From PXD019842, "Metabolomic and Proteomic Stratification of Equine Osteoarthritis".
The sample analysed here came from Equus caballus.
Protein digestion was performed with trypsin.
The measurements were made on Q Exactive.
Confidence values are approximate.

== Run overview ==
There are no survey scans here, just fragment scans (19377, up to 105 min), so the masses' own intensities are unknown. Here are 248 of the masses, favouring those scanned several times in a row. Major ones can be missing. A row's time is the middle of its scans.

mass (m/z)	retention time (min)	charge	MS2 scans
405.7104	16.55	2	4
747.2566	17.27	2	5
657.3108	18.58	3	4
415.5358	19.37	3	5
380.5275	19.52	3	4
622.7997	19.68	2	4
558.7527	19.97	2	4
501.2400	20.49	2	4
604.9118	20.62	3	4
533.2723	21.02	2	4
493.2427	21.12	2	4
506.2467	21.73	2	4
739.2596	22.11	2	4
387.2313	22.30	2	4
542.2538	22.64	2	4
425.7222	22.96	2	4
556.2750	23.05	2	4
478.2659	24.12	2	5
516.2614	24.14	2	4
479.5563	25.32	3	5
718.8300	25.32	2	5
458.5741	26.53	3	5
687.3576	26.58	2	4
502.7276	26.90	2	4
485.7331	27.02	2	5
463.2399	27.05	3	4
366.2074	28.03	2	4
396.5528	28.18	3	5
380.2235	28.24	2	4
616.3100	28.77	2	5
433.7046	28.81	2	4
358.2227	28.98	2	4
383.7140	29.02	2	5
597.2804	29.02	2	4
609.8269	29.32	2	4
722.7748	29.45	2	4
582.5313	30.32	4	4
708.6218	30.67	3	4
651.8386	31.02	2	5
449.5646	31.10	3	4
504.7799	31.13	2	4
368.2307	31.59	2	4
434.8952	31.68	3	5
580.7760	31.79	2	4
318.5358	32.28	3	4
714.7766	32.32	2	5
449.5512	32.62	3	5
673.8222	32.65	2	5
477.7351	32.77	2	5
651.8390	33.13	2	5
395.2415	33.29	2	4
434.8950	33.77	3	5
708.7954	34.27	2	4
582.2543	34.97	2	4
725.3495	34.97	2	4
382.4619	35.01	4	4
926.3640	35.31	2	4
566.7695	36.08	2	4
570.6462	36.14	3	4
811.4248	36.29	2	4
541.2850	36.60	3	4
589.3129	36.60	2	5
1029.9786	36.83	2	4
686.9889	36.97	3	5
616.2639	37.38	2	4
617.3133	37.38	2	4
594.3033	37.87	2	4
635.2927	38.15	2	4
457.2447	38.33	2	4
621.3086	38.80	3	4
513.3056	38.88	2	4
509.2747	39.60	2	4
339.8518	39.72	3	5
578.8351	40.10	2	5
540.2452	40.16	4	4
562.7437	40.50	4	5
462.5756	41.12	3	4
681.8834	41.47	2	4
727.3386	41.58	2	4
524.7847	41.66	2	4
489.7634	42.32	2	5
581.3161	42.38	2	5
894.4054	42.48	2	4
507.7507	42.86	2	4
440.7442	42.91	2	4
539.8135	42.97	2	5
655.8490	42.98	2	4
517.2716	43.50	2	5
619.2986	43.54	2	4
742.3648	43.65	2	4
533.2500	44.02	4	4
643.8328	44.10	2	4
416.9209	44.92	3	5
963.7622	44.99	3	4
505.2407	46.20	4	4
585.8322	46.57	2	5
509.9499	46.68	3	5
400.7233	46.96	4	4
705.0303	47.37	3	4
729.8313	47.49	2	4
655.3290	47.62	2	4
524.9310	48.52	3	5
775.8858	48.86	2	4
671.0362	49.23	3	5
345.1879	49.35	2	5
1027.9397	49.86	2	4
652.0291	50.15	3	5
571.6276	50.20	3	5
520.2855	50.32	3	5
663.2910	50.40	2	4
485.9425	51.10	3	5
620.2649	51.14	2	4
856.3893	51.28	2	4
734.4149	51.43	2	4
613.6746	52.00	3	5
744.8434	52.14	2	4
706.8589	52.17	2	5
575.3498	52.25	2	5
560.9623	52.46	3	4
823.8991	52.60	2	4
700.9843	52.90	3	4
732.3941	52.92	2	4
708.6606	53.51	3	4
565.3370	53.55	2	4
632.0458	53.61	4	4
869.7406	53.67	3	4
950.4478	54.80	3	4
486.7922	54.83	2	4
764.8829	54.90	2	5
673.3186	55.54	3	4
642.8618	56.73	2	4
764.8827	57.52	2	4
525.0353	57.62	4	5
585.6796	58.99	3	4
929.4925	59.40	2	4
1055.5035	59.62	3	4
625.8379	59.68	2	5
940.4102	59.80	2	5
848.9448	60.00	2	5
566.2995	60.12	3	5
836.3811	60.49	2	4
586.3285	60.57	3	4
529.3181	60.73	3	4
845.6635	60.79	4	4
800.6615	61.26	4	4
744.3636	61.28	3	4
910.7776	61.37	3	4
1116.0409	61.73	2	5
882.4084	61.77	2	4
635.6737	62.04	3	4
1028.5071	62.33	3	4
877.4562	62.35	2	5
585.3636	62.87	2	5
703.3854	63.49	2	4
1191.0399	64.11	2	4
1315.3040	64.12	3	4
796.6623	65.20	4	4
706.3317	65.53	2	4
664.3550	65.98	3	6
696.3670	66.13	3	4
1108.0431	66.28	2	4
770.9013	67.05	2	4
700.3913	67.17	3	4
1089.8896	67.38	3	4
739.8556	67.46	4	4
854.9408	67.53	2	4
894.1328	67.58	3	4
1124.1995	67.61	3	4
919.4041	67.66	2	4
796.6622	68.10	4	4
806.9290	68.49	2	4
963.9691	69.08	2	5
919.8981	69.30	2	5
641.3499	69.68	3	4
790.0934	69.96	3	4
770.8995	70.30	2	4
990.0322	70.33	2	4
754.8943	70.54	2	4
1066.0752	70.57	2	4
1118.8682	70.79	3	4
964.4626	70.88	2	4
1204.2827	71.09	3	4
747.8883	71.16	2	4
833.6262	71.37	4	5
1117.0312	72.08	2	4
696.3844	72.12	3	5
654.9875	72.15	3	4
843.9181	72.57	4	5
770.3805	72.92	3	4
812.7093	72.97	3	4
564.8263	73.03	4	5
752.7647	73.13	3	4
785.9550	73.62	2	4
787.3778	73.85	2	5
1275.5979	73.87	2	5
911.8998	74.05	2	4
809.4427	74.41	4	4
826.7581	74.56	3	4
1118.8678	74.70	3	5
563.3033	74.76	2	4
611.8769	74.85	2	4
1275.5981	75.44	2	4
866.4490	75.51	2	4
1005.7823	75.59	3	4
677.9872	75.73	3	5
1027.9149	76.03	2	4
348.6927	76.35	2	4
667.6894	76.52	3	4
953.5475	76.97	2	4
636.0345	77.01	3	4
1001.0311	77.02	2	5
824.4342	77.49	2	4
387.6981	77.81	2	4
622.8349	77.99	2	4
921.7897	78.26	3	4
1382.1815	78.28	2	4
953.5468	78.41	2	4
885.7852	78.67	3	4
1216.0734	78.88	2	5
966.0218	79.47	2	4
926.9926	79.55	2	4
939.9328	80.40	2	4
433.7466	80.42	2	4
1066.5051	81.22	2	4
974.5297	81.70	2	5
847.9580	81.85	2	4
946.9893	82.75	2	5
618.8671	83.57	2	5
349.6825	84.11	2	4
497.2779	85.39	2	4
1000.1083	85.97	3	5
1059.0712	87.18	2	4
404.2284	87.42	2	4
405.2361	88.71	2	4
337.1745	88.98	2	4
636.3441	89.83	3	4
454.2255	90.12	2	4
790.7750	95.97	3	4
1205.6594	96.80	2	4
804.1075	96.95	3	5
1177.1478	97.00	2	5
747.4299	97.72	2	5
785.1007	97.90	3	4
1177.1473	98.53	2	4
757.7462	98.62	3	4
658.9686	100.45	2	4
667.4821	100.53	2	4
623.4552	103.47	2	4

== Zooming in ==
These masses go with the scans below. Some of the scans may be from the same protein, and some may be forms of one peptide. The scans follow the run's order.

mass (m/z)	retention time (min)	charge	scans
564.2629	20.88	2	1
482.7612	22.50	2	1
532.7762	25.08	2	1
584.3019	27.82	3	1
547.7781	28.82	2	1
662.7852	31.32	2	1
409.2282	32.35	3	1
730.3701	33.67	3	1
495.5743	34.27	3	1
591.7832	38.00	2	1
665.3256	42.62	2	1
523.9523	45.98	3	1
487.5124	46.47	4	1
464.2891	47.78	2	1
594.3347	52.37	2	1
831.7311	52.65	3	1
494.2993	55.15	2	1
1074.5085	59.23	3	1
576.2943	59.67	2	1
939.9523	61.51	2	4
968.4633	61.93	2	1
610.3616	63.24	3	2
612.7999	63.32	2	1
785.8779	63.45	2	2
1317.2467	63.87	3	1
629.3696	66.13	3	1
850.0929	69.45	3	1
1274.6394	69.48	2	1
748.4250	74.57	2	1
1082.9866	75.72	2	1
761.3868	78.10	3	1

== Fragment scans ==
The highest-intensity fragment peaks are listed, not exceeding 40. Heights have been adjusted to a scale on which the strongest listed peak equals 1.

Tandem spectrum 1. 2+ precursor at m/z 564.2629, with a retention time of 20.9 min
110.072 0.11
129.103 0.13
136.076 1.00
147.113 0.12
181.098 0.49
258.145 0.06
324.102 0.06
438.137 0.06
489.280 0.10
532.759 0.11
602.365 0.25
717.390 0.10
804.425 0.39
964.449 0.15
Peptide candidates: {"YC(cam)SDIGREK": "99%"}
Protein: Interferon-induced very large GTPase 1 (A0A3Q2GUH9)
Assignments:
y1 147.113
y4 489.280
y5 602.365
y6 717.390
y7 804.425
y8 964.449
b2 324.102
y1-18 129.103
y2-18 258.145
imm(Y) 136.076

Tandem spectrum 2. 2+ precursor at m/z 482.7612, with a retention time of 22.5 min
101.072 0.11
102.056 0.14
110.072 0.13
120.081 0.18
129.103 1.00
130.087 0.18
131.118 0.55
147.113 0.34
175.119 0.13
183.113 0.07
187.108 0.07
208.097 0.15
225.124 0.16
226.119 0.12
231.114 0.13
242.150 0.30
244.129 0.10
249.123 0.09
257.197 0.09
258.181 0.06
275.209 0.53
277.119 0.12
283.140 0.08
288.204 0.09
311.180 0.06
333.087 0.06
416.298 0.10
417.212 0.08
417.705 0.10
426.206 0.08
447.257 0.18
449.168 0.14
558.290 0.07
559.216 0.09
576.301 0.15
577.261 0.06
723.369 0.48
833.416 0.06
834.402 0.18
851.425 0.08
Peptide candidates: {"IQFEGDKK": "99%"}
Protein: 6-phosphogluconate dehydrogenase, decarboxylating (PGD, A0A9L0TPP8)
Assignments:
y1 147.113
y2 275.209
y4 447.257
y5 576.301
y6 723.369
y7 851.425
b2 242.150
y1-18 129.103
y1-17 130.087
y2-18 257.197
y2-17 258.181
y5-18 558.290
y7-18 833.416
y7-17 834.402
y7-18(2+) 417.212
y7-17(2+) 417.705
b2-17 225.124
DK internal 244.129
FE-28 internal 249.123
FE internal 277.119
FEGD internal 449.168
imm(Q) 101.072
imm(E) 102.056
imm(F) 120.081

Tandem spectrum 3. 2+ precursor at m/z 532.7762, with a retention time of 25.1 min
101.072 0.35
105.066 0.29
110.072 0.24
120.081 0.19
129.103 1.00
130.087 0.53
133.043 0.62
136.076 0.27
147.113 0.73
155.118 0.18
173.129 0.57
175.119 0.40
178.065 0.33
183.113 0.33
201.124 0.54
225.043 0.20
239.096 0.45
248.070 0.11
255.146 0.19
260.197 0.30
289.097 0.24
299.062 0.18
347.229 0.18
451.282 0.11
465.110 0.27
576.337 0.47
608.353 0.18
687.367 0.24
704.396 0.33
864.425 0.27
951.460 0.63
Peptide candidates: {"ISC(cam)QGATSIK": "99%"}
Protein: Interferon-induced very large GTPase 1 (A0A3Q2GUH9)
Assignments:
y1 147.113
y2 260.197
y3 347.229
y6 576.337
y7 704.396
y8 864.425
y9 951.460
b2 201.124
y1-18 129.103
y1-17 130.087
y7-17 687.367
b2-18 183.113
a2 173.129
SC(cam) internal 248.070
C(cam)Q internal 289.097
imm(Q) 101.072
imm(C(cam)) 133.043

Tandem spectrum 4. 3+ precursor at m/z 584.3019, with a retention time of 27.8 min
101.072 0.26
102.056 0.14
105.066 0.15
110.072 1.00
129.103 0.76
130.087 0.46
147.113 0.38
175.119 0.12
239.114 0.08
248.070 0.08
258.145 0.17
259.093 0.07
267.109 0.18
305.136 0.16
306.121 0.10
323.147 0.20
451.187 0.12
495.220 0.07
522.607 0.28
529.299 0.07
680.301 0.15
Peptide candidates: unassigned

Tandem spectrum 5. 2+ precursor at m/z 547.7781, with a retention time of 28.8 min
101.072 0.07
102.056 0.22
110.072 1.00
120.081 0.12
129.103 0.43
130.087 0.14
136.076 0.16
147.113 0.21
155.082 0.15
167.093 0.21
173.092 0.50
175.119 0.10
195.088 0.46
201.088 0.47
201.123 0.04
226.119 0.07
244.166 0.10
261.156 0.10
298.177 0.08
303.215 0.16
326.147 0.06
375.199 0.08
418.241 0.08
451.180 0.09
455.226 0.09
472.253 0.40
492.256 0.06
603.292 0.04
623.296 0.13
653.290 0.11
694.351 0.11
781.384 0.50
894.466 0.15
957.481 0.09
Peptide candidates: {"HGPSLMPGGNK": "99%"}
Protein: 6-phosphogluconate dehydrogenase, decarboxylating (PGD, A0A9L0TPP8)
Assignments:
y1 147.113
y2 261.156
y4 375.199
y5 472.253
y6 603.292
y10 957.481
b2 195.088
b5 492.256
b6 623.296
y1-18 129.103
y1-17 130.087
y5-17 455.226
a2 167.093
GP internal 155.082
SL internal 201.123
PSL internal 298.177
PGGN internal 326.147
imm(H) 110.072

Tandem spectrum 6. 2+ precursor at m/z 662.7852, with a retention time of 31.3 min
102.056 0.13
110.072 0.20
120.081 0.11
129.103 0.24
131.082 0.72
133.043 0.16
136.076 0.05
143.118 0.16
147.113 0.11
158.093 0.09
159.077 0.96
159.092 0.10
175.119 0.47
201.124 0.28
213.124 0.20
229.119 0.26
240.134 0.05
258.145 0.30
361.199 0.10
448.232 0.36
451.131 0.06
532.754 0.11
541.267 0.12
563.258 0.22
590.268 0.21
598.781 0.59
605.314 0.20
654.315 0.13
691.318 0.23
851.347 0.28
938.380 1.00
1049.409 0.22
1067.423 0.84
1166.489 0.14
Peptide candidates: {"SAVESC(cam)QDSWR": "99%"}
Protein: 6-phosphogluconate dehydrogenase, decarboxylating (PGD, A0A9L0TPP8)
Assignments:
y1 175.119
y2 361.199
y3 448.232
y4 563.258
y5 691.318
y6 851.347
y7 938.380
y8 1067.423
y9 1166.489
b2 159.077
b3 258.145
y1-17 158.093
y8-18 1049.409
b3-18 240.134
a2 131.082
VE-28 internal 201.124
VE internal 229.119
imm(E) 102.056
imm(C(cam)) 133.043
imm(W) 159.092

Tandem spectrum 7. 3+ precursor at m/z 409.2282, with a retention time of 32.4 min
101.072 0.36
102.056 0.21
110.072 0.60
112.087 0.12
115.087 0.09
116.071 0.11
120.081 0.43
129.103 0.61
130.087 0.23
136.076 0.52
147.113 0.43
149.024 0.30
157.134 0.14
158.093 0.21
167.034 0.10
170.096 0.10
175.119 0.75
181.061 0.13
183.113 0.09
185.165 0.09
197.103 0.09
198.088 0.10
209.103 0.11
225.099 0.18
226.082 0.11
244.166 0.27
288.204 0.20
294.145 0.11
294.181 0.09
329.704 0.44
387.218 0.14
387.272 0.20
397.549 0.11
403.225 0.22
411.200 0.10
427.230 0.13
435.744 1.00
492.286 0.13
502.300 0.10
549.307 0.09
Peptide candidates: {"QNLPDRDLVR": "99%"}
Protein: Uncharacterized protein (A0A3Q2GVX6)
Assignments:
y1 175.119
y3 387.272
y4 502.300
y5(2+) 329.704
y6(2+) 387.218
y7(2+) 435.744
y8(2+) 492.286
y9(2+) 549.307
y1-17 158.093
y7-17(2+) 427.230
b2-18 225.099
b2-17 226.082
b7-18(2+) 411.200
a1 101.072
precursor-18(3+) 403.225
imm(R-17) 112.087

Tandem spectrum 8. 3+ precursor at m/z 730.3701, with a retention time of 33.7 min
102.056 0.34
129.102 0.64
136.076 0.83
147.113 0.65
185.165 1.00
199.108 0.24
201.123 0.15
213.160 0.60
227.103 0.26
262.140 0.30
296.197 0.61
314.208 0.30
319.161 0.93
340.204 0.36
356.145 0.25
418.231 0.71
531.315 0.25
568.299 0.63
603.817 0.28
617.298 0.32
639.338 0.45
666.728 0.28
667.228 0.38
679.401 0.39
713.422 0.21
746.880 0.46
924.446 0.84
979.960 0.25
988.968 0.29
Peptide candidates: {"VIEPEESQAAPTEEPGPRPR": "90%"}
Protein: protein-serine/threonine phosphatase (SSH3, F6VQ75)
Assignments:
y6 679.401
y6(2+) 340.204
y11(2+) 603.817
y12(2+) 639.338
y14(2+) 746.880
y17(2+) 924.446
y18(2+) 988.968
b2 213.160
b5 568.299
y18-18(2+) 979.960
a2 185.165
a3 314.208
PT internal 199.108
EP internal 227.103
EPE internal 356.145
imm(E) 102.056

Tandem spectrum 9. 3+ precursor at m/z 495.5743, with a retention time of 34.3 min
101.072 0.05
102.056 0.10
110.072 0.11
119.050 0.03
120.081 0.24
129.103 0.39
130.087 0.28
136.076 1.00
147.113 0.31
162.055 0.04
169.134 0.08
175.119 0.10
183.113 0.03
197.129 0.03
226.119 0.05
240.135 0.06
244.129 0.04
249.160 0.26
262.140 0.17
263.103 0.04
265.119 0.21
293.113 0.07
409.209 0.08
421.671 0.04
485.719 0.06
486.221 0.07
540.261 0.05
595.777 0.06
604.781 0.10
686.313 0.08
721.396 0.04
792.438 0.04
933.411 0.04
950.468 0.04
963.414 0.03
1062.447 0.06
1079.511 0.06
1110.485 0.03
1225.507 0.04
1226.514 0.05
Peptide candidates: {"IYEENDRGVFDK": "99%"}
Protein: Secretogranin-3 (SCG3, A0A9L0RZR1)
Assignments:
y1 147.113
y2 262.140
y3 409.209
y6 721.396
y8 950.468
y9 1079.511
y9(2+) 540.261
y10(2+) 604.781
y11(2+) 686.313
y1-18 129.103
y1-17 130.087
y2-18 244.129
y10-18(2+) 595.777
a2 249.160
FD internal 263.103
YE-28 internal 265.119
YE internal 293.113
imm(E) 102.056
imm(F) 120.081
imm(Y) 136.076

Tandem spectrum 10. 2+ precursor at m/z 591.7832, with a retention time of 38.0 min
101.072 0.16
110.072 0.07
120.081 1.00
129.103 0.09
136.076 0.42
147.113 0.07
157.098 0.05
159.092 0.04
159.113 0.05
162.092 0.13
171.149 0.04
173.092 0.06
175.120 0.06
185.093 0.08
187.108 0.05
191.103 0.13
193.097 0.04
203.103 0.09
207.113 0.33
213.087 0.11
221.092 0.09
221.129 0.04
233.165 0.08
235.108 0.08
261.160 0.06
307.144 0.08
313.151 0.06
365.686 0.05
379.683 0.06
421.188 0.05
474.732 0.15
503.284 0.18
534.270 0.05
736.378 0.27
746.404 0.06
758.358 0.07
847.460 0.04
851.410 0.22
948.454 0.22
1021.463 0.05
Peptide candidates: {"FSPDGNRFATA": "80%"}
Protein: WD repeat-containing protein 1 (WDR1, F6Z8W0), if the peptide is right
Assignments:
y2 191.103
y7 736.378
y8 851.410
y9 948.454
y9(2+) 474.732
b2 235.108
y2-18 173.092
a2 207.113
SP-28 internal 157.098
SP internal 185.093
PD internal 213.087
imm(F) 120.081

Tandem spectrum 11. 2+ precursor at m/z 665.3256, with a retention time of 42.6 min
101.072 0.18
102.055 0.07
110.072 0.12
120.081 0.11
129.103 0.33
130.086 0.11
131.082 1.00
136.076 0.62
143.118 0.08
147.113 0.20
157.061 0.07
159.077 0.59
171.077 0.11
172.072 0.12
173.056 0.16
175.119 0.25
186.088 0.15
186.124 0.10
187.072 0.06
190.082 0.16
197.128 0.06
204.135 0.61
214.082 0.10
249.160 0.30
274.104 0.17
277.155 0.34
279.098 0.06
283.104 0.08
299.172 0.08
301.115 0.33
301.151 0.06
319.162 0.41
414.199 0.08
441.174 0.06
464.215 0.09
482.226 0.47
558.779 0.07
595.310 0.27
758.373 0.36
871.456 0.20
Peptide candidates: {"SADGQIYIYDGK": "99%"}
Protein: WD repeat-containing protein 1 (WDR1, F6Z8W0)
Assignments:
y1 147.113
y2 204.135
y3 319.162
y4 482.226
y5 595.310
y6 758.373
y7 871.456
b2 159.077
b3 274.104
y1-18 129.103
y1-17 130.086
y2-18 186.124
y3-18 301.151
y4-18 464.215
b5-18 441.174
a2 131.082
DG internal 173.056
GQ internal 186.088
AD internal 187.072
IY-28 internal 249.160
IY internal 277.155
YD internal 279.098
GQI internal 299.172
DGQ internal 301.115
DGQI internal 414.199
imm(Q) 101.072
imm(Y) 136.076

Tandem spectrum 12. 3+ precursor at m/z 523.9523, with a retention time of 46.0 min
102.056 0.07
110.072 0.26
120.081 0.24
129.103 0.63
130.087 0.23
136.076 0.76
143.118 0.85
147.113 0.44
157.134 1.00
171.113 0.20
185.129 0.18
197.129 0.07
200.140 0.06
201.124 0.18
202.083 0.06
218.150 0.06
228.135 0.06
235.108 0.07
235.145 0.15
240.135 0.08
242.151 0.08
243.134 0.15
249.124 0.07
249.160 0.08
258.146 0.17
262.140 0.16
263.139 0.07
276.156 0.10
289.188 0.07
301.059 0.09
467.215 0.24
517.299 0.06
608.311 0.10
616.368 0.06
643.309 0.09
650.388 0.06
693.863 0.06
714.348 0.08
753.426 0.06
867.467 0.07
Peptide candidates: {"AIGISNFNHVQIEK": "99%"}
Protein: Aldo-keto reductase family 1 member B1 (AKR1B1, A0A3Q2HCD2)
Assignments:
y1 147.113
y2 276.156
y4 517.299
y5 616.368
y6 753.426
y7 867.467
y10(2+) 608.311
b2 185.129
b3 242.151
y1-18 129.103
y1-17 130.087
y2-18 258.146
a2 157.134
IG-28 internal 143.118
IG internal 171.113
VQ-28 internal 200.140
IS internal 201.124
SN internal 202.083
VQ internal 228.135
IE internal 243.134
imm(E) 102.056
imm(H) 110.072
imm(F) 120.081

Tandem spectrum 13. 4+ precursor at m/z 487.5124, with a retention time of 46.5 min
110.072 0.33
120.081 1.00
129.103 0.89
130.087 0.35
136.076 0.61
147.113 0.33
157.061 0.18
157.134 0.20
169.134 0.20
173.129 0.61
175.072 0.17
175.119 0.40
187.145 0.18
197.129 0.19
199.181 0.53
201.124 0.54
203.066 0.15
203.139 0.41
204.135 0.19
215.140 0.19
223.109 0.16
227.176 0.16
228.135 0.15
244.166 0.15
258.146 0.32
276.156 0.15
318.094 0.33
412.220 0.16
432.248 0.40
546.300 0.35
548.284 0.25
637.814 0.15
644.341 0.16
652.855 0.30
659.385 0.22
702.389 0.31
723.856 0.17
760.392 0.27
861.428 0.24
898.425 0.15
Peptide candidates: {"ILSDDVPIRDYRIDEK": "90%"}
Protein: UV excision repair protein RAD23 (RAD23A, F6RYA7)
Assignments:
y1 147.113
y2 276.156
y6(2+) 412.220
y10(2+) 652.855
y11(2+) 702.389
b2 227.176
y1-18 129.103
y1-17 130.087
y2-18 258.146
a2 199.181
SDD internal 318.094
IRDY internal 548.284
imm(Y) 136.076

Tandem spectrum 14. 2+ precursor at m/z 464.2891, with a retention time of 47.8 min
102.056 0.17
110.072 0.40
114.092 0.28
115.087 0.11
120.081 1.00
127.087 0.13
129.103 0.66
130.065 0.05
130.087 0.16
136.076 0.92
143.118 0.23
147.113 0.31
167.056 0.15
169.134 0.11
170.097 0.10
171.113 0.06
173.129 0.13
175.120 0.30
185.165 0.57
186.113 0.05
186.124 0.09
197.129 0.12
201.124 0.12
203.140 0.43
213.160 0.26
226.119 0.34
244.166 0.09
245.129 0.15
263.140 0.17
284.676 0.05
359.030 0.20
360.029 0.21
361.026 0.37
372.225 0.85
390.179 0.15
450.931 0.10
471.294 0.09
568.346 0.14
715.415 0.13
Peptide candidates: {"LVFPVPQK": "99%"}
Protein: Caspase 10 (CASP10, A0A9L0RTV8)
Assignments:
y1 147.113
y3 372.225
y4 471.294
y5 568.346
y5(2+) 284.676
y6 715.415
b2 213.160
y1-18 129.103
y1-17 130.087
a2 185.165
imm(F) 120.081

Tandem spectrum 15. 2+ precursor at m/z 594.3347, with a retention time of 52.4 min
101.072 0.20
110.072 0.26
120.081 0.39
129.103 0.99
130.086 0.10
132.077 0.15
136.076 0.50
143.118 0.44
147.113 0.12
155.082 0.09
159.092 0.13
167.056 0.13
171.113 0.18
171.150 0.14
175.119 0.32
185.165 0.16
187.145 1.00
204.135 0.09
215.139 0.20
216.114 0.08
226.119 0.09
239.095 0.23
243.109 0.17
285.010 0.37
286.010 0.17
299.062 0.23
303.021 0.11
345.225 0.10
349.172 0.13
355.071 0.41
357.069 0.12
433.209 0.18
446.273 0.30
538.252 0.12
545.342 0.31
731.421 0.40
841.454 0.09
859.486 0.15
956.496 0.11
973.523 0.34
Peptide candidates: {"TLNQWVTGIR": "99%"}
Protein: Amyloid beta A4 precursor protein-binding family B member 1-interacting protein (APBB1IP, F6WE40)
Assignments:
y1 175.119
y3 345.225
y4 446.273
y5 545.342
y6 731.421
y7 859.486
y8 973.523
b2 215.139
y8-17 956.496
a2 187.145
imm(Q) 101.072
imm(W) 159.092

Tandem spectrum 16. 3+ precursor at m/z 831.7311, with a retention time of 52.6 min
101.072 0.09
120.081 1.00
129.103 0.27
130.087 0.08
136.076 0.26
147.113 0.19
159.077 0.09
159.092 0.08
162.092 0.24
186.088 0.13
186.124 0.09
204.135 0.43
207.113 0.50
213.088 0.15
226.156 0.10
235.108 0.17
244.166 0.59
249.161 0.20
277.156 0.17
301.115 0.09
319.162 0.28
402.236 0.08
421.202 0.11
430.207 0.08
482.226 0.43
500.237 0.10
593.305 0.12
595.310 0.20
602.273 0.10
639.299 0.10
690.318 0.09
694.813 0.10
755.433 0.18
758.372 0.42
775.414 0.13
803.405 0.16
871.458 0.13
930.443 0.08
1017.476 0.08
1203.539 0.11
Against scan 11, the neutral mass is about 1163.53 Da heavier. Shared peaks include scan 11's y1, y2, y3, y4, y5, y6 and y7.
Peptide candidates: {"FSPDGNRFATASADGQIYIYDGK": "90%"}
Protein: WD repeat-containing protein 1 (WDR1, F6Z8W0)
Assignments:
y1 147.113
y2 204.135
y3 319.162
y4 482.226
y5 595.310
y6 758.372
y7 871.458
b2 235.108
y1-18 129.103
y1-17 130.087
y2-18 186.124
a2 207.113
AS internal 159.077
GQ internal 186.088
PD internal 213.088
IY-28 internal 249.161
IY internal 277.156
DGQ internal 301.115
imm(Q) 101.072
imm(F) 120.081
imm(Y) 136.076

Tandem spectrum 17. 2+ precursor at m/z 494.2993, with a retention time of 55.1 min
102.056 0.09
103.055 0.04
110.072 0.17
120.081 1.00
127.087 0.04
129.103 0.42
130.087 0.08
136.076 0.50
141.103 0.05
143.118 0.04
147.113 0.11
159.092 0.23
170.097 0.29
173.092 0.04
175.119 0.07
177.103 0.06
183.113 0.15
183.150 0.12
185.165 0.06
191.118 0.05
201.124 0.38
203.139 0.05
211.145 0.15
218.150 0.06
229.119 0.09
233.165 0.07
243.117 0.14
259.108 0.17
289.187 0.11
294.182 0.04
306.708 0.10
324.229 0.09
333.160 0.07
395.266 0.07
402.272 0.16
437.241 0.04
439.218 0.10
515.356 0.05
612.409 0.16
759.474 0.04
Peptide candidates: {"EVFPILAAK": "99%"}
Protein: Programmed cell death 6-interacting protein (PDCD6IP, A0A3Q2HWB5)
Assignments:
y1 147.113
y2 218.150
y3 289.187
y4 402.272
y5 515.356
y6 612.409
y6(2+) 306.708
y7 759.474
b2 229.119
y1-18 129.103
y1-17 130.087
a1 102.056
a2 201.124
PI-28 internal 183.150
PI internal 211.145
PIL internal 324.229
PILA internal 395.266
imm(F) 120.081

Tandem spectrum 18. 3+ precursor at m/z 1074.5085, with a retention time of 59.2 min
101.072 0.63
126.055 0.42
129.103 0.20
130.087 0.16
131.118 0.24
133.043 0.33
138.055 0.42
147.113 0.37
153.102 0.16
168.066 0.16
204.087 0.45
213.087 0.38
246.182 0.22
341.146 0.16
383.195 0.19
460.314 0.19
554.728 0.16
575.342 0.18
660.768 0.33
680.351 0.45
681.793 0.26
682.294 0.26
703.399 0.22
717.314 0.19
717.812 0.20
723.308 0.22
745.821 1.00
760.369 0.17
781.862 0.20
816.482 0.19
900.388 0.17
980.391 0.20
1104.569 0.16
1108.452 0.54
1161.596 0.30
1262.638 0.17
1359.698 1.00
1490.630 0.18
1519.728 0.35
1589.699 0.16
Peptide candidates: {"(cam)-APDAGGC(cam)VHADPDLGVLC(cam)PTGC(cam)QLQDTLVK": "50%", "APD(cam)AGGC(cam)VHADPDLGVLC(cam)PTGC(cam)QLQDTLVK": "10%"}
Protein: Fibrinogen beta chain (FGB, F6PH38), if the peptide is right
Assignments under the best match:
y1 147.113
y2 246.182
y4 460.314
y5 575.342
y6 703.399
y7 816.482
y9 1104.569
y10 1161.596
y11 1262.638
y12 1359.698
y12(2+) 680.351
y13 1519.728
y13(2+) 760.369
b3 341.146
b11 1108.452
b11(2+) 554.728
b13(2+) 660.768
b14(2+) 717.314
b15 1490.630
b15(2+) 745.821
b16 1589.699
y1-18 129.103
y1-17 130.087
a1 101.072
PD internal 213.087
PDLG internal 383.195
imm(C(cam)) 133.043
b14(2+)+i 717.812

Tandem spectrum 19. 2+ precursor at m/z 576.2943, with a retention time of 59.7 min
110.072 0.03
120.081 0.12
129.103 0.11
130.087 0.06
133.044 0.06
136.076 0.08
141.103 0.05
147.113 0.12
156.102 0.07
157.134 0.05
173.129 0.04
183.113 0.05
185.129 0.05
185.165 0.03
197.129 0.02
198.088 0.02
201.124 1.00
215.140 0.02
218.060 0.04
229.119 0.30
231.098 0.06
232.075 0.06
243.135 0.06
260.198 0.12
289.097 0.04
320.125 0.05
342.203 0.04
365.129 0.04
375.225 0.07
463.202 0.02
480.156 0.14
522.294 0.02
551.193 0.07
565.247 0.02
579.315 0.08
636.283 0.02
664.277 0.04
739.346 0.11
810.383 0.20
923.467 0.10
Peptide candidates: {"DIIAC(cam)GFDIK": "99%"}
Protein: Tryptophan--tRNA ligase, cytoplasmic (WARS1, A0A9L0R368)
Assignments:
y1 147.113
y2 260.198
y3 375.225
y4 522.294
y5 579.315
y6 739.346
y7 810.383
y8 923.467
b2 229.119
b3 342.203
y1-18 129.103
y1-17 130.087
a2 201.124
IA-28 internal 157.134
IA internal 185.129
C(cam)G internal 218.060
AC(cam) internal 232.075
AC(cam)G internal 289.097
GFD internal 320.125
C(cam)GF internal 365.129
C(cam)GFD internal 480.156
imm(F) 120.081
imm(C(cam)) 133.044

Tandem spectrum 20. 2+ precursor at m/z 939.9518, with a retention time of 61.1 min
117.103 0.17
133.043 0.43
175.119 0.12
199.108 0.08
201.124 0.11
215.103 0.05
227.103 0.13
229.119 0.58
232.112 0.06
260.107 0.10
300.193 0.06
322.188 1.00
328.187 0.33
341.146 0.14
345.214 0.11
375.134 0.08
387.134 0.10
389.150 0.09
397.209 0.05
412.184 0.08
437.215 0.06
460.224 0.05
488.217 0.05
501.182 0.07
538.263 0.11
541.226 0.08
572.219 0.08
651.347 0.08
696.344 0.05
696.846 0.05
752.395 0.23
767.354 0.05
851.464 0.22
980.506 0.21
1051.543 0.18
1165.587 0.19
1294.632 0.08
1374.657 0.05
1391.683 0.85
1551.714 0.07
Peptide candidates: {"IDVC(cam)PENAEVTLTDFR": "99%"}
Protein: Thrombospondin-4 (THBS4, F7E0P3)
Assignments:
y1 175.119
y2 322.188
y3 437.215
y4 538.263
y5 651.347
y6 752.395
y7 851.464
y8 980.506
y9 1051.543
y10 1165.587
y11 1294.632
y12 1391.683
y12(2+) 696.344
y13 1551.714
b2 229.119
b3 328.187
b4 488.217
y12-17 1374.657
y13-18(2+) 767.354
a2 201.124
a3 300.193
a4 460.224
PE-28 internal 199.108
DV internal 215.103
PE internal 227.103
VC(cam)-28 internal 232.112
VC(cam) internal 260.107
PEN internal 341.146
DVC(cam) internal 375.134
C(cam)PE internal 387.134
PENA internal 412.184
PENAE internal 541.226
imm(C(cam)) 133.043
y12(2+)+i 696.846

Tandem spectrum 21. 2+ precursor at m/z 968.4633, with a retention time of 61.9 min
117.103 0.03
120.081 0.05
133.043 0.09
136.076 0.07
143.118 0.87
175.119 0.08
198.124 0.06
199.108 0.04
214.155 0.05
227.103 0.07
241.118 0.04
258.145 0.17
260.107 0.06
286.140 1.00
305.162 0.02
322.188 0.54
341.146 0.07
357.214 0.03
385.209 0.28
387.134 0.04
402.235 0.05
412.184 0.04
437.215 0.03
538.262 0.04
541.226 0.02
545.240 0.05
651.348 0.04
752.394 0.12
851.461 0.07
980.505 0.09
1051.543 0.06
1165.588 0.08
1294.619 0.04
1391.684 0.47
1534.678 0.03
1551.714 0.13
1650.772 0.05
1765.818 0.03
Relative to scan 20, the neutral mass is about 57.02 Da heavier. Recurring here: that scan's y6, y7, y8, y9, y10, y11, y12 and y13. Moved by the same mass: that scan's b2 to 286.140, b3 to 385.209, b4 to 545.240.
Peptide candidates: {"(cam)-IDVC(cam)PENAEVTLTDFR": "85%"}
Protein: Thrombospondin-4 (THBS4, F7E0P3)
Assignments:
y1 175.119
y2 322.188
y3 437.215
y4 538.262
y5 651.348
y6 752.394
y7 851.461
y8 980.505
y9 1051.543
y10 1165.588
y11 1294.619
y12 1391.684
y13 1551.714
y14 1650.772
y15 1765.818
b2 286.140
b3 385.209
b4 545.240
y2-17 305.162
y13-17 1534.678
a1 143.118
a2 258.145
a3 357.214
PE-28 internal 199.108
PE internal 227.103
VC(cam) internal 260.107
PEN internal 341.146
C(cam)PE internal 387.134
PENA internal 412.184
PENAE internal 541.226
imm(F) 120.081
imm(C(cam)) 133.043

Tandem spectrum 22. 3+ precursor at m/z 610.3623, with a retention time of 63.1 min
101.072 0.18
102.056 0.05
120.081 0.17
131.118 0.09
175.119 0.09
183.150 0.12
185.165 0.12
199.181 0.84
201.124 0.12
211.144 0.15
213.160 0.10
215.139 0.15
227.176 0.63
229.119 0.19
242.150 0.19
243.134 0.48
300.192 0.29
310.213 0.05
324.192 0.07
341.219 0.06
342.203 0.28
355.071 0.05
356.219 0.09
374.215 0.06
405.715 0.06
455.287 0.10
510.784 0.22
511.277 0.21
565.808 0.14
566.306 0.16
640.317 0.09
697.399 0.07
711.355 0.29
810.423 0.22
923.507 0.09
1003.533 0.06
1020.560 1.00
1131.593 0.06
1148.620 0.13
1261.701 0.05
Peptide candidates: {"ILIEVLQPLVAEHQAR": "99%"}
Protein: Tryptophan--tRNA ligase, cytoplasmic (WARS1, A0A9L0R368)
Assignments:
y1 175.119
y3 374.215
y4 511.277
y5 640.317
y6 711.355
y7 810.423
y7(2+) 405.715
y8 923.507
y9 1020.560
y9(2+) 510.784
y10 1148.620
y11 1261.701
b2 227.176
y9-17 1003.533
y10-17 1131.593
y10-18(2+) 565.808
a2 199.181
PL-28 internal 183.150
VL-28 internal 185.165
EV-28 internal 201.124
PL internal 211.144
VL internal 213.160
IE-28 internal 215.139
EV internal 229.119
LQ internal 242.150
IE internal 243.134
PLV internal 310.213
IEV-18 internal 324.192
VLQ internal 341.219
IEV internal 342.203
LIE internal 356.219
LIEV internal 455.287
imm(Q) 101.072
imm(E) 102.056
y10-18(2+)+i 566.306

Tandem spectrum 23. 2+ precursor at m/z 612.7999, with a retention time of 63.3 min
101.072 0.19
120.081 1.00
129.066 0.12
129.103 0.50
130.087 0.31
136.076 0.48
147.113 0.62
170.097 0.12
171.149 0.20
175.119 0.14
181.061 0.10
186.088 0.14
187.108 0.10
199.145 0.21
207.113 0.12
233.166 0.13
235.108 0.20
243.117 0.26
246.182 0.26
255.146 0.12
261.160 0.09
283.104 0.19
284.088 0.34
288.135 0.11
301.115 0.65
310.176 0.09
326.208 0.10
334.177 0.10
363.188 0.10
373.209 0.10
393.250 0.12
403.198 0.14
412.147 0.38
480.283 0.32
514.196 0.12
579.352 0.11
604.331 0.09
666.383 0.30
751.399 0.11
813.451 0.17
Peptide candidates: no reliable match

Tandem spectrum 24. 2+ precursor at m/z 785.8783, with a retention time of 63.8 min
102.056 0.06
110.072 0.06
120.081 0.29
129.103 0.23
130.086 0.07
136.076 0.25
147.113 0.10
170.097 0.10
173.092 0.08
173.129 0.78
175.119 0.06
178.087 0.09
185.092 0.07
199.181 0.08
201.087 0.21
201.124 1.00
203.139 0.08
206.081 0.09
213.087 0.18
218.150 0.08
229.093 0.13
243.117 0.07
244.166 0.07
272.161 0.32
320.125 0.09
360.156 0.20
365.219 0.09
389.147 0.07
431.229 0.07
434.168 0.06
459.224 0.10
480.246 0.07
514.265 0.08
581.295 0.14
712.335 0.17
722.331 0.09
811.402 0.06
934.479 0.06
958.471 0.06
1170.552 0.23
Peptide candidates: {"SLAEPDFVMTDFAK": "99%"}
Protein: Ubiquitin-like modifier-activating enzyme 1 (UBA1, A0A9L0SGW6)
Assignments:
y1 147.113
y2 218.150
y3 365.219
y4 480.246
y5 581.295
y6 712.335
y7 811.402
y8 958.471
y10 1170.552
b2 201.124
b3 272.161
y1-18 129.103
y1-17 130.086
a2 173.129
a3 244.166
AE-28 internal 173.092
PD-28 internal 185.092
AE internal 201.087
PD internal 213.087
PDF internal 360.156
PDFV internal 459.224
imm(E) 102.056
imm(F) 120.081

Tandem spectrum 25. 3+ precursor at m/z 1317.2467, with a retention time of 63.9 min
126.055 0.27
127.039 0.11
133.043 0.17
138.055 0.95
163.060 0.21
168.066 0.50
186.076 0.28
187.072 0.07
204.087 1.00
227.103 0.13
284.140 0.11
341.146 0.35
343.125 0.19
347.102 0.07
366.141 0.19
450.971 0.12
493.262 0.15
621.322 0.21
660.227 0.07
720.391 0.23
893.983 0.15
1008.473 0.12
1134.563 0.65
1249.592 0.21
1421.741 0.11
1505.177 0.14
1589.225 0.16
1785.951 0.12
Peptide candidates: {"ADC(cam)SPENPAPGDERGLDATEAGEDFVDPWMVQTSSAK": "60%"}
Protein: Tryptophan--tRNA ligase, cytoplasmic (WARS1, A0A9L0R368), if the peptide is right
Assignments:
y5 493.262
y6 621.322
y7 720.391
y10 1134.563
y11 1249.592
b2 187.072
b3 347.102
b6 660.227
PEN internal 341.146
imm(C(cam)) 133.043

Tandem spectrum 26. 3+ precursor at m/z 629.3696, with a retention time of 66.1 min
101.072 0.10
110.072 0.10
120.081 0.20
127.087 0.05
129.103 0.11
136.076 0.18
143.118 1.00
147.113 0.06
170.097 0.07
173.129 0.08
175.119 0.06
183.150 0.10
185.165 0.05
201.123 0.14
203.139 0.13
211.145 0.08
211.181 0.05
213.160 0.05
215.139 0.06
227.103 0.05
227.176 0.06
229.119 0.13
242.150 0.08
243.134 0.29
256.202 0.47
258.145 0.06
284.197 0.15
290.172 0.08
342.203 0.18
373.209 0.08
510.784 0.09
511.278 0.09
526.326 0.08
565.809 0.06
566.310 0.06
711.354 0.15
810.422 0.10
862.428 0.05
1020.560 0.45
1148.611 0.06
Relative to scan 22, the neutral mass is about 57.02 Da heavier. Shared peaks include scan 22's y1, y4, y6, y7, y9, y9(2+) and y10. Shifted by that mass: that scan's b2 to 284.197.
Peptide candidates: {"(cam)-ILIEVLQPLVAEHQAR": "65%"}
Protein: Tryptophan--tRNA ligase, cytoplasmic (WARS1, A0A9L0R368), if the peptide is right
Assignments:
y1 175.119
y4 511.278
y6 711.354
y7 810.422
y9 1020.560
y9(2+) 510.784
y10 1148.611
b2 284.197
b4 526.326
y10-18(2+) 565.809
a1 143.118
a2 256.202
PL-28 internal 183.150
VL-28 internal 185.165
EV-28 internal 201.123
PL internal 211.145
VL internal 213.160
IE-28 internal 215.139
LI internal 227.176
EV internal 229.119
LQ internal 242.150
IE internal 243.134
IEV internal 342.203
imm(Q) 101.072
imm(H) 110.072
y10-18(2+)+i 566.310

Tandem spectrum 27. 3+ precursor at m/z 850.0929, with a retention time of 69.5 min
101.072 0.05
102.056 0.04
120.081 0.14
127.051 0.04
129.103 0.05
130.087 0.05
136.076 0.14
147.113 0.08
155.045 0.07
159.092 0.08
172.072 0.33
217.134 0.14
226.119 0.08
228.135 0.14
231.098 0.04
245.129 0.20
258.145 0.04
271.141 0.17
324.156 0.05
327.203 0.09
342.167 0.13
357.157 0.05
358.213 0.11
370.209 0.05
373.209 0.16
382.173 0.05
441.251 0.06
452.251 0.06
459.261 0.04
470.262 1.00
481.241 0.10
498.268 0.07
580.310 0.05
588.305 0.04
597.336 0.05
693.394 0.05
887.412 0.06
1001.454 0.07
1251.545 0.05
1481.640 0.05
Peptide candidates: {"GNVQVVIPFLTESYNSSQDPPEK": "98%"}
Protein: Ubiquitin-like modifier-activating enzyme 1 (UBA1, A0A9L0SGW6)
Assignments:
y1 147.113
y3 373.209
y4 470.262
y8 887.412
y9 1001.454
y11 1251.545
y13 1481.640
b2 172.072
b3 271.141
b5 498.268
b6 597.336
y1-18 129.103
y1-17 130.087
y2-18 258.145
y4-18 452.251
b2-17 155.045
b4-17 382.173
b5-17 481.241
b6-17 580.310
b7-17 693.394
PF-28 internal 217.134
VQ internal 228.135
TE internal 231.098
PF internal 245.129
PPE internal 324.156
VQV internal 327.203
IPF internal 358.213
PFLT internal 459.261
PFLTE internal 588.305
imm(Q) 101.072
imm(E) 102.056
imm(F) 120.081
imm(Y) 136.076

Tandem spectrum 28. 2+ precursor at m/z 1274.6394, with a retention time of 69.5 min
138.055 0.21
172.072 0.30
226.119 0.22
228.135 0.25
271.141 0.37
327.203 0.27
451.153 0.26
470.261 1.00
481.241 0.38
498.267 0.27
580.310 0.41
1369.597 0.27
Same neutral mass as scan 27, in a different charge state and at about the same time. Shared peaks include scan 27's b2, b3, b5 and y4.
Peptide candidates: {"GNVQVVIPFLTESYNSSQDPPEK": "60%"}
Protein: Ubiquitin-like modifier-activating enzyme 1 (UBA1, A0A9L0SGW6), if the peptide is right
Assignments:
y4 470.261
b2 172.072
b3 271.141
b5 498.267
b5-17 481.241
b6-17 580.310
VQ internal 228.135
VQV internal 327.203

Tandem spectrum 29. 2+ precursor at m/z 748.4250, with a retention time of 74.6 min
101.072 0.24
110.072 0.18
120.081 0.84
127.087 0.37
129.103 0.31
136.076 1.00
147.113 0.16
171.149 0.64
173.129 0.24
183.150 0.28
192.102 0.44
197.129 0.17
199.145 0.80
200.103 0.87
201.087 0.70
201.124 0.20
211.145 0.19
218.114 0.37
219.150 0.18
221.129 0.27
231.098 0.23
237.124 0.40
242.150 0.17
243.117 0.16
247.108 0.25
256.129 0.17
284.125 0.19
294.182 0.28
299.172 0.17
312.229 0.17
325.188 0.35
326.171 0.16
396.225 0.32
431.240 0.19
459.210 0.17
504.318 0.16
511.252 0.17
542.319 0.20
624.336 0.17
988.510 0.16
Peptide candidates: {"VVITEIDPINALQA": "80%"}
Protein: Adenosylhomocysteinase (F6VIG9), if the peptide is right
Assignments:
y2 218.114
b2 199.145
b3 312.229
b5 542.319
y2-18 200.103
y2-17 201.087
a2 171.149
INA internal 299.172
PIN internal 325.188
IDP internal 326.171
PINA internal 396.225
TEID internal 459.210
imm(Q) 101.072

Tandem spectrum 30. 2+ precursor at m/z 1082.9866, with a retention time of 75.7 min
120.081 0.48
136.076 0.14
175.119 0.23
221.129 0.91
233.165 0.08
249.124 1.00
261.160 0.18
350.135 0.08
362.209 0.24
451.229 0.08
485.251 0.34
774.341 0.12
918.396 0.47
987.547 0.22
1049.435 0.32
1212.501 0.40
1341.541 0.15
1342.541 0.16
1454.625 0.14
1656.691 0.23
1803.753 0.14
Peptide candidates: {"TFIFSDLEYMGSSSDFYR": "99%"}
Protein: Tryptophan--tRNA ligase, cytoplasmic (WARS1, A0A9L0R368)
Assignments:
y1 175.119
y3 485.251
y6 774.341
y8 918.396
y9 1049.435
y10 1212.501
y11 1341.541
y12 1454.625
y14 1656.691
y15 1803.753
b2 249.124
b3 362.209
a2 221.129
FI-28 internal 233.165
FI internal 261.160
FSD internal 350.135
imm(F) 120.081
imm(Y) 136.076
y11+i 1342.541

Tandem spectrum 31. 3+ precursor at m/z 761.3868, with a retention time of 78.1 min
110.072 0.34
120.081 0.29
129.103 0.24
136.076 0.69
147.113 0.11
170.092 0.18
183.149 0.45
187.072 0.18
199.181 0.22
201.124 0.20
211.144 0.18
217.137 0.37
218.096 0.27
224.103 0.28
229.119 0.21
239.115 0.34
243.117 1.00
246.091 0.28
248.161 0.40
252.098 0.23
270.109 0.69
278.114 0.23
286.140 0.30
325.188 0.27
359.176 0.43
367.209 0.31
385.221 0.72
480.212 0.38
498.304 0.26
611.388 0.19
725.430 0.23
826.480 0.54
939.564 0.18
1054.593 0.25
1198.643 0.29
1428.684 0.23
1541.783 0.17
Peptide candidates: {"DGPLNMILDDGSDLTNLIHTK": "99%"}
Protein: Adenosylhomocysteinase (F6VIG9)
Assignments:
y1 147.113
y2 248.161
y3 385.221
y4 498.304
y5 611.388
y6 725.430
y7 826.480
y8 939.564
y9 1054.593
y11 1198.643
y14 1541.783
b3 270.109
y1-18 129.103
y3-18 367.209
b3-18 252.098
b5-17 480.212
PL-28 internal 183.149
LD-28 internal 201.124
PL internal 211.144
NM-28 internal 218.096
LD internal 229.119
HT internal 239.115
NM internal 246.091
PLN internal 325.188
LNM internal 359.176
imm(H) 110.072

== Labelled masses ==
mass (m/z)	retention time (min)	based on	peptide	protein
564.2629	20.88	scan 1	YC(cam)SDIGREK	Interferon-induced very large GTPase 1 (A0A3Q2GUH9)
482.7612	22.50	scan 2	IQFEGDKK	PGD
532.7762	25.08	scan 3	ISC(cam)QGATSIK	Interferon-induced very large GTPase 1 (A0A3Q2GUH9)
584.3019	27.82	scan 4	unknown	-
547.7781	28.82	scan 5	HGPSLMPGGNK	PGD
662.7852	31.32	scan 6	SAVESC(cam)QDSWR	PGD
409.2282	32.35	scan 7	QNLPDRDLVR	Uncharacterized protein (A0A3Q2GVX6)
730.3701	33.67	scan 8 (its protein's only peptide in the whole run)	VIEPEESQAAPTEEPGPRPR	SSH3 (rests on one peptide)
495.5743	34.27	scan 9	IYEENDRGVFDK	SCG3
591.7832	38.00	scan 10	FSPDGNRFATA (uncertain)	WDR1, if the peptide is right
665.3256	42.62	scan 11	SADGQIYIYDGK	WDR1
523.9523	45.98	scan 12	AIGISNFNHVQIEK	AKR1B1
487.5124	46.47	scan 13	ILSDDVPIRDYRIDEK	RAD23A
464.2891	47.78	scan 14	LVFPVPQK	CASP10
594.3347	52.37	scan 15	TLNQWVTGIR	APBB1IP
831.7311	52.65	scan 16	FSPDGNRFATASADGQIYIYDGK	WDR1
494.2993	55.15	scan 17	EVFPILAAK	PDCD6IP
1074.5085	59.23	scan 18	(cam)-APDAGGC(cam)VHADPDLGVLC(cam)PTGC(cam)QLQDTLVK (only a guess)	FGB, if the peptide is right
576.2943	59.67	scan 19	DIIAC(cam)GFDIK	WARS1
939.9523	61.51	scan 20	IDVC(cam)PENAEVTLTDFR	THBS4
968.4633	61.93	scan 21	(cam)-IDVC(cam)PENAEVTLTDFR	THBS4
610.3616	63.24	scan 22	ILIEVLQPLVAEHQAR	WARS1
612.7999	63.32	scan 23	unknown	-
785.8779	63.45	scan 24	SLAEPDFVMTDFAK	UBA1
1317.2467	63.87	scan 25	ADC(cam)SPENPAPGDERGLDATEAGEDFVDPWMVQTSSAK (uncertain)	WARS1, if the peptide is right
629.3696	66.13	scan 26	(cam)-ILIEVLQPLVAEHQAR (uncertain)	WARS1, if the peptide is right
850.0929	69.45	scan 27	GNVQVVIPFLTESYNSSQDPPEK	UBA1
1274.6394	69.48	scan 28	GNVQVVIPFLTESYNSSQDPPEK (uncertain)	UBA1, if the peptide is right
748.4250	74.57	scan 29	VVITEIDPINALQA (uncertain)	Adenosylhomocysteinase (F6VIG9), if the peptide is right
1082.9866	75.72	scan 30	TFIFSDLEYMGSSSDFYR	WARS1
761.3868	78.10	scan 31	DGPLNMILDDGSDLTNLIHTK	Adenosylhomocysteinase (F6VIG9)

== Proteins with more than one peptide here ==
- Scans 1 and 3: 2 peptides of Interferon-induced very large GTPase 1 (A0A3Q2GUH9). These scans cover residues 5-14 and 62-70 of its 319 residues.
- Scans 2, 5 and 6: 3 peptides of 6-phosphogluconate dehydrogenase, decarboxylating (PGD, A0A9L0TPP8). These scans cover residues 194-204, 367-374 and 454-464 of its 540 residues.
- Scans 11 and 16: 2 peptides of WD repeat-containing protein 1 (WDR1, F6Z8W0). These scans cover residues 197-219 of its 606 residues. Scan 10 may belong here too.
- Scans 19, 22 and 30: 3 peptides of Tryptophan--tRNA ligase, cytoplasmic (WARS1, A0A9L0R368). These scans cover residues 216-225, 227-244 and 428-443 of its 466 residues. Scans 25 and 26 may belong here too.
- Scans 24 and 27: 2 peptides of Ubiquitin-like modifier-activating enzyme 1 (UBA1, A0A9L0SGW6). These scans cover residues 269-282 and 565-587 of its 1018 residues. Scan 28 may belong here too.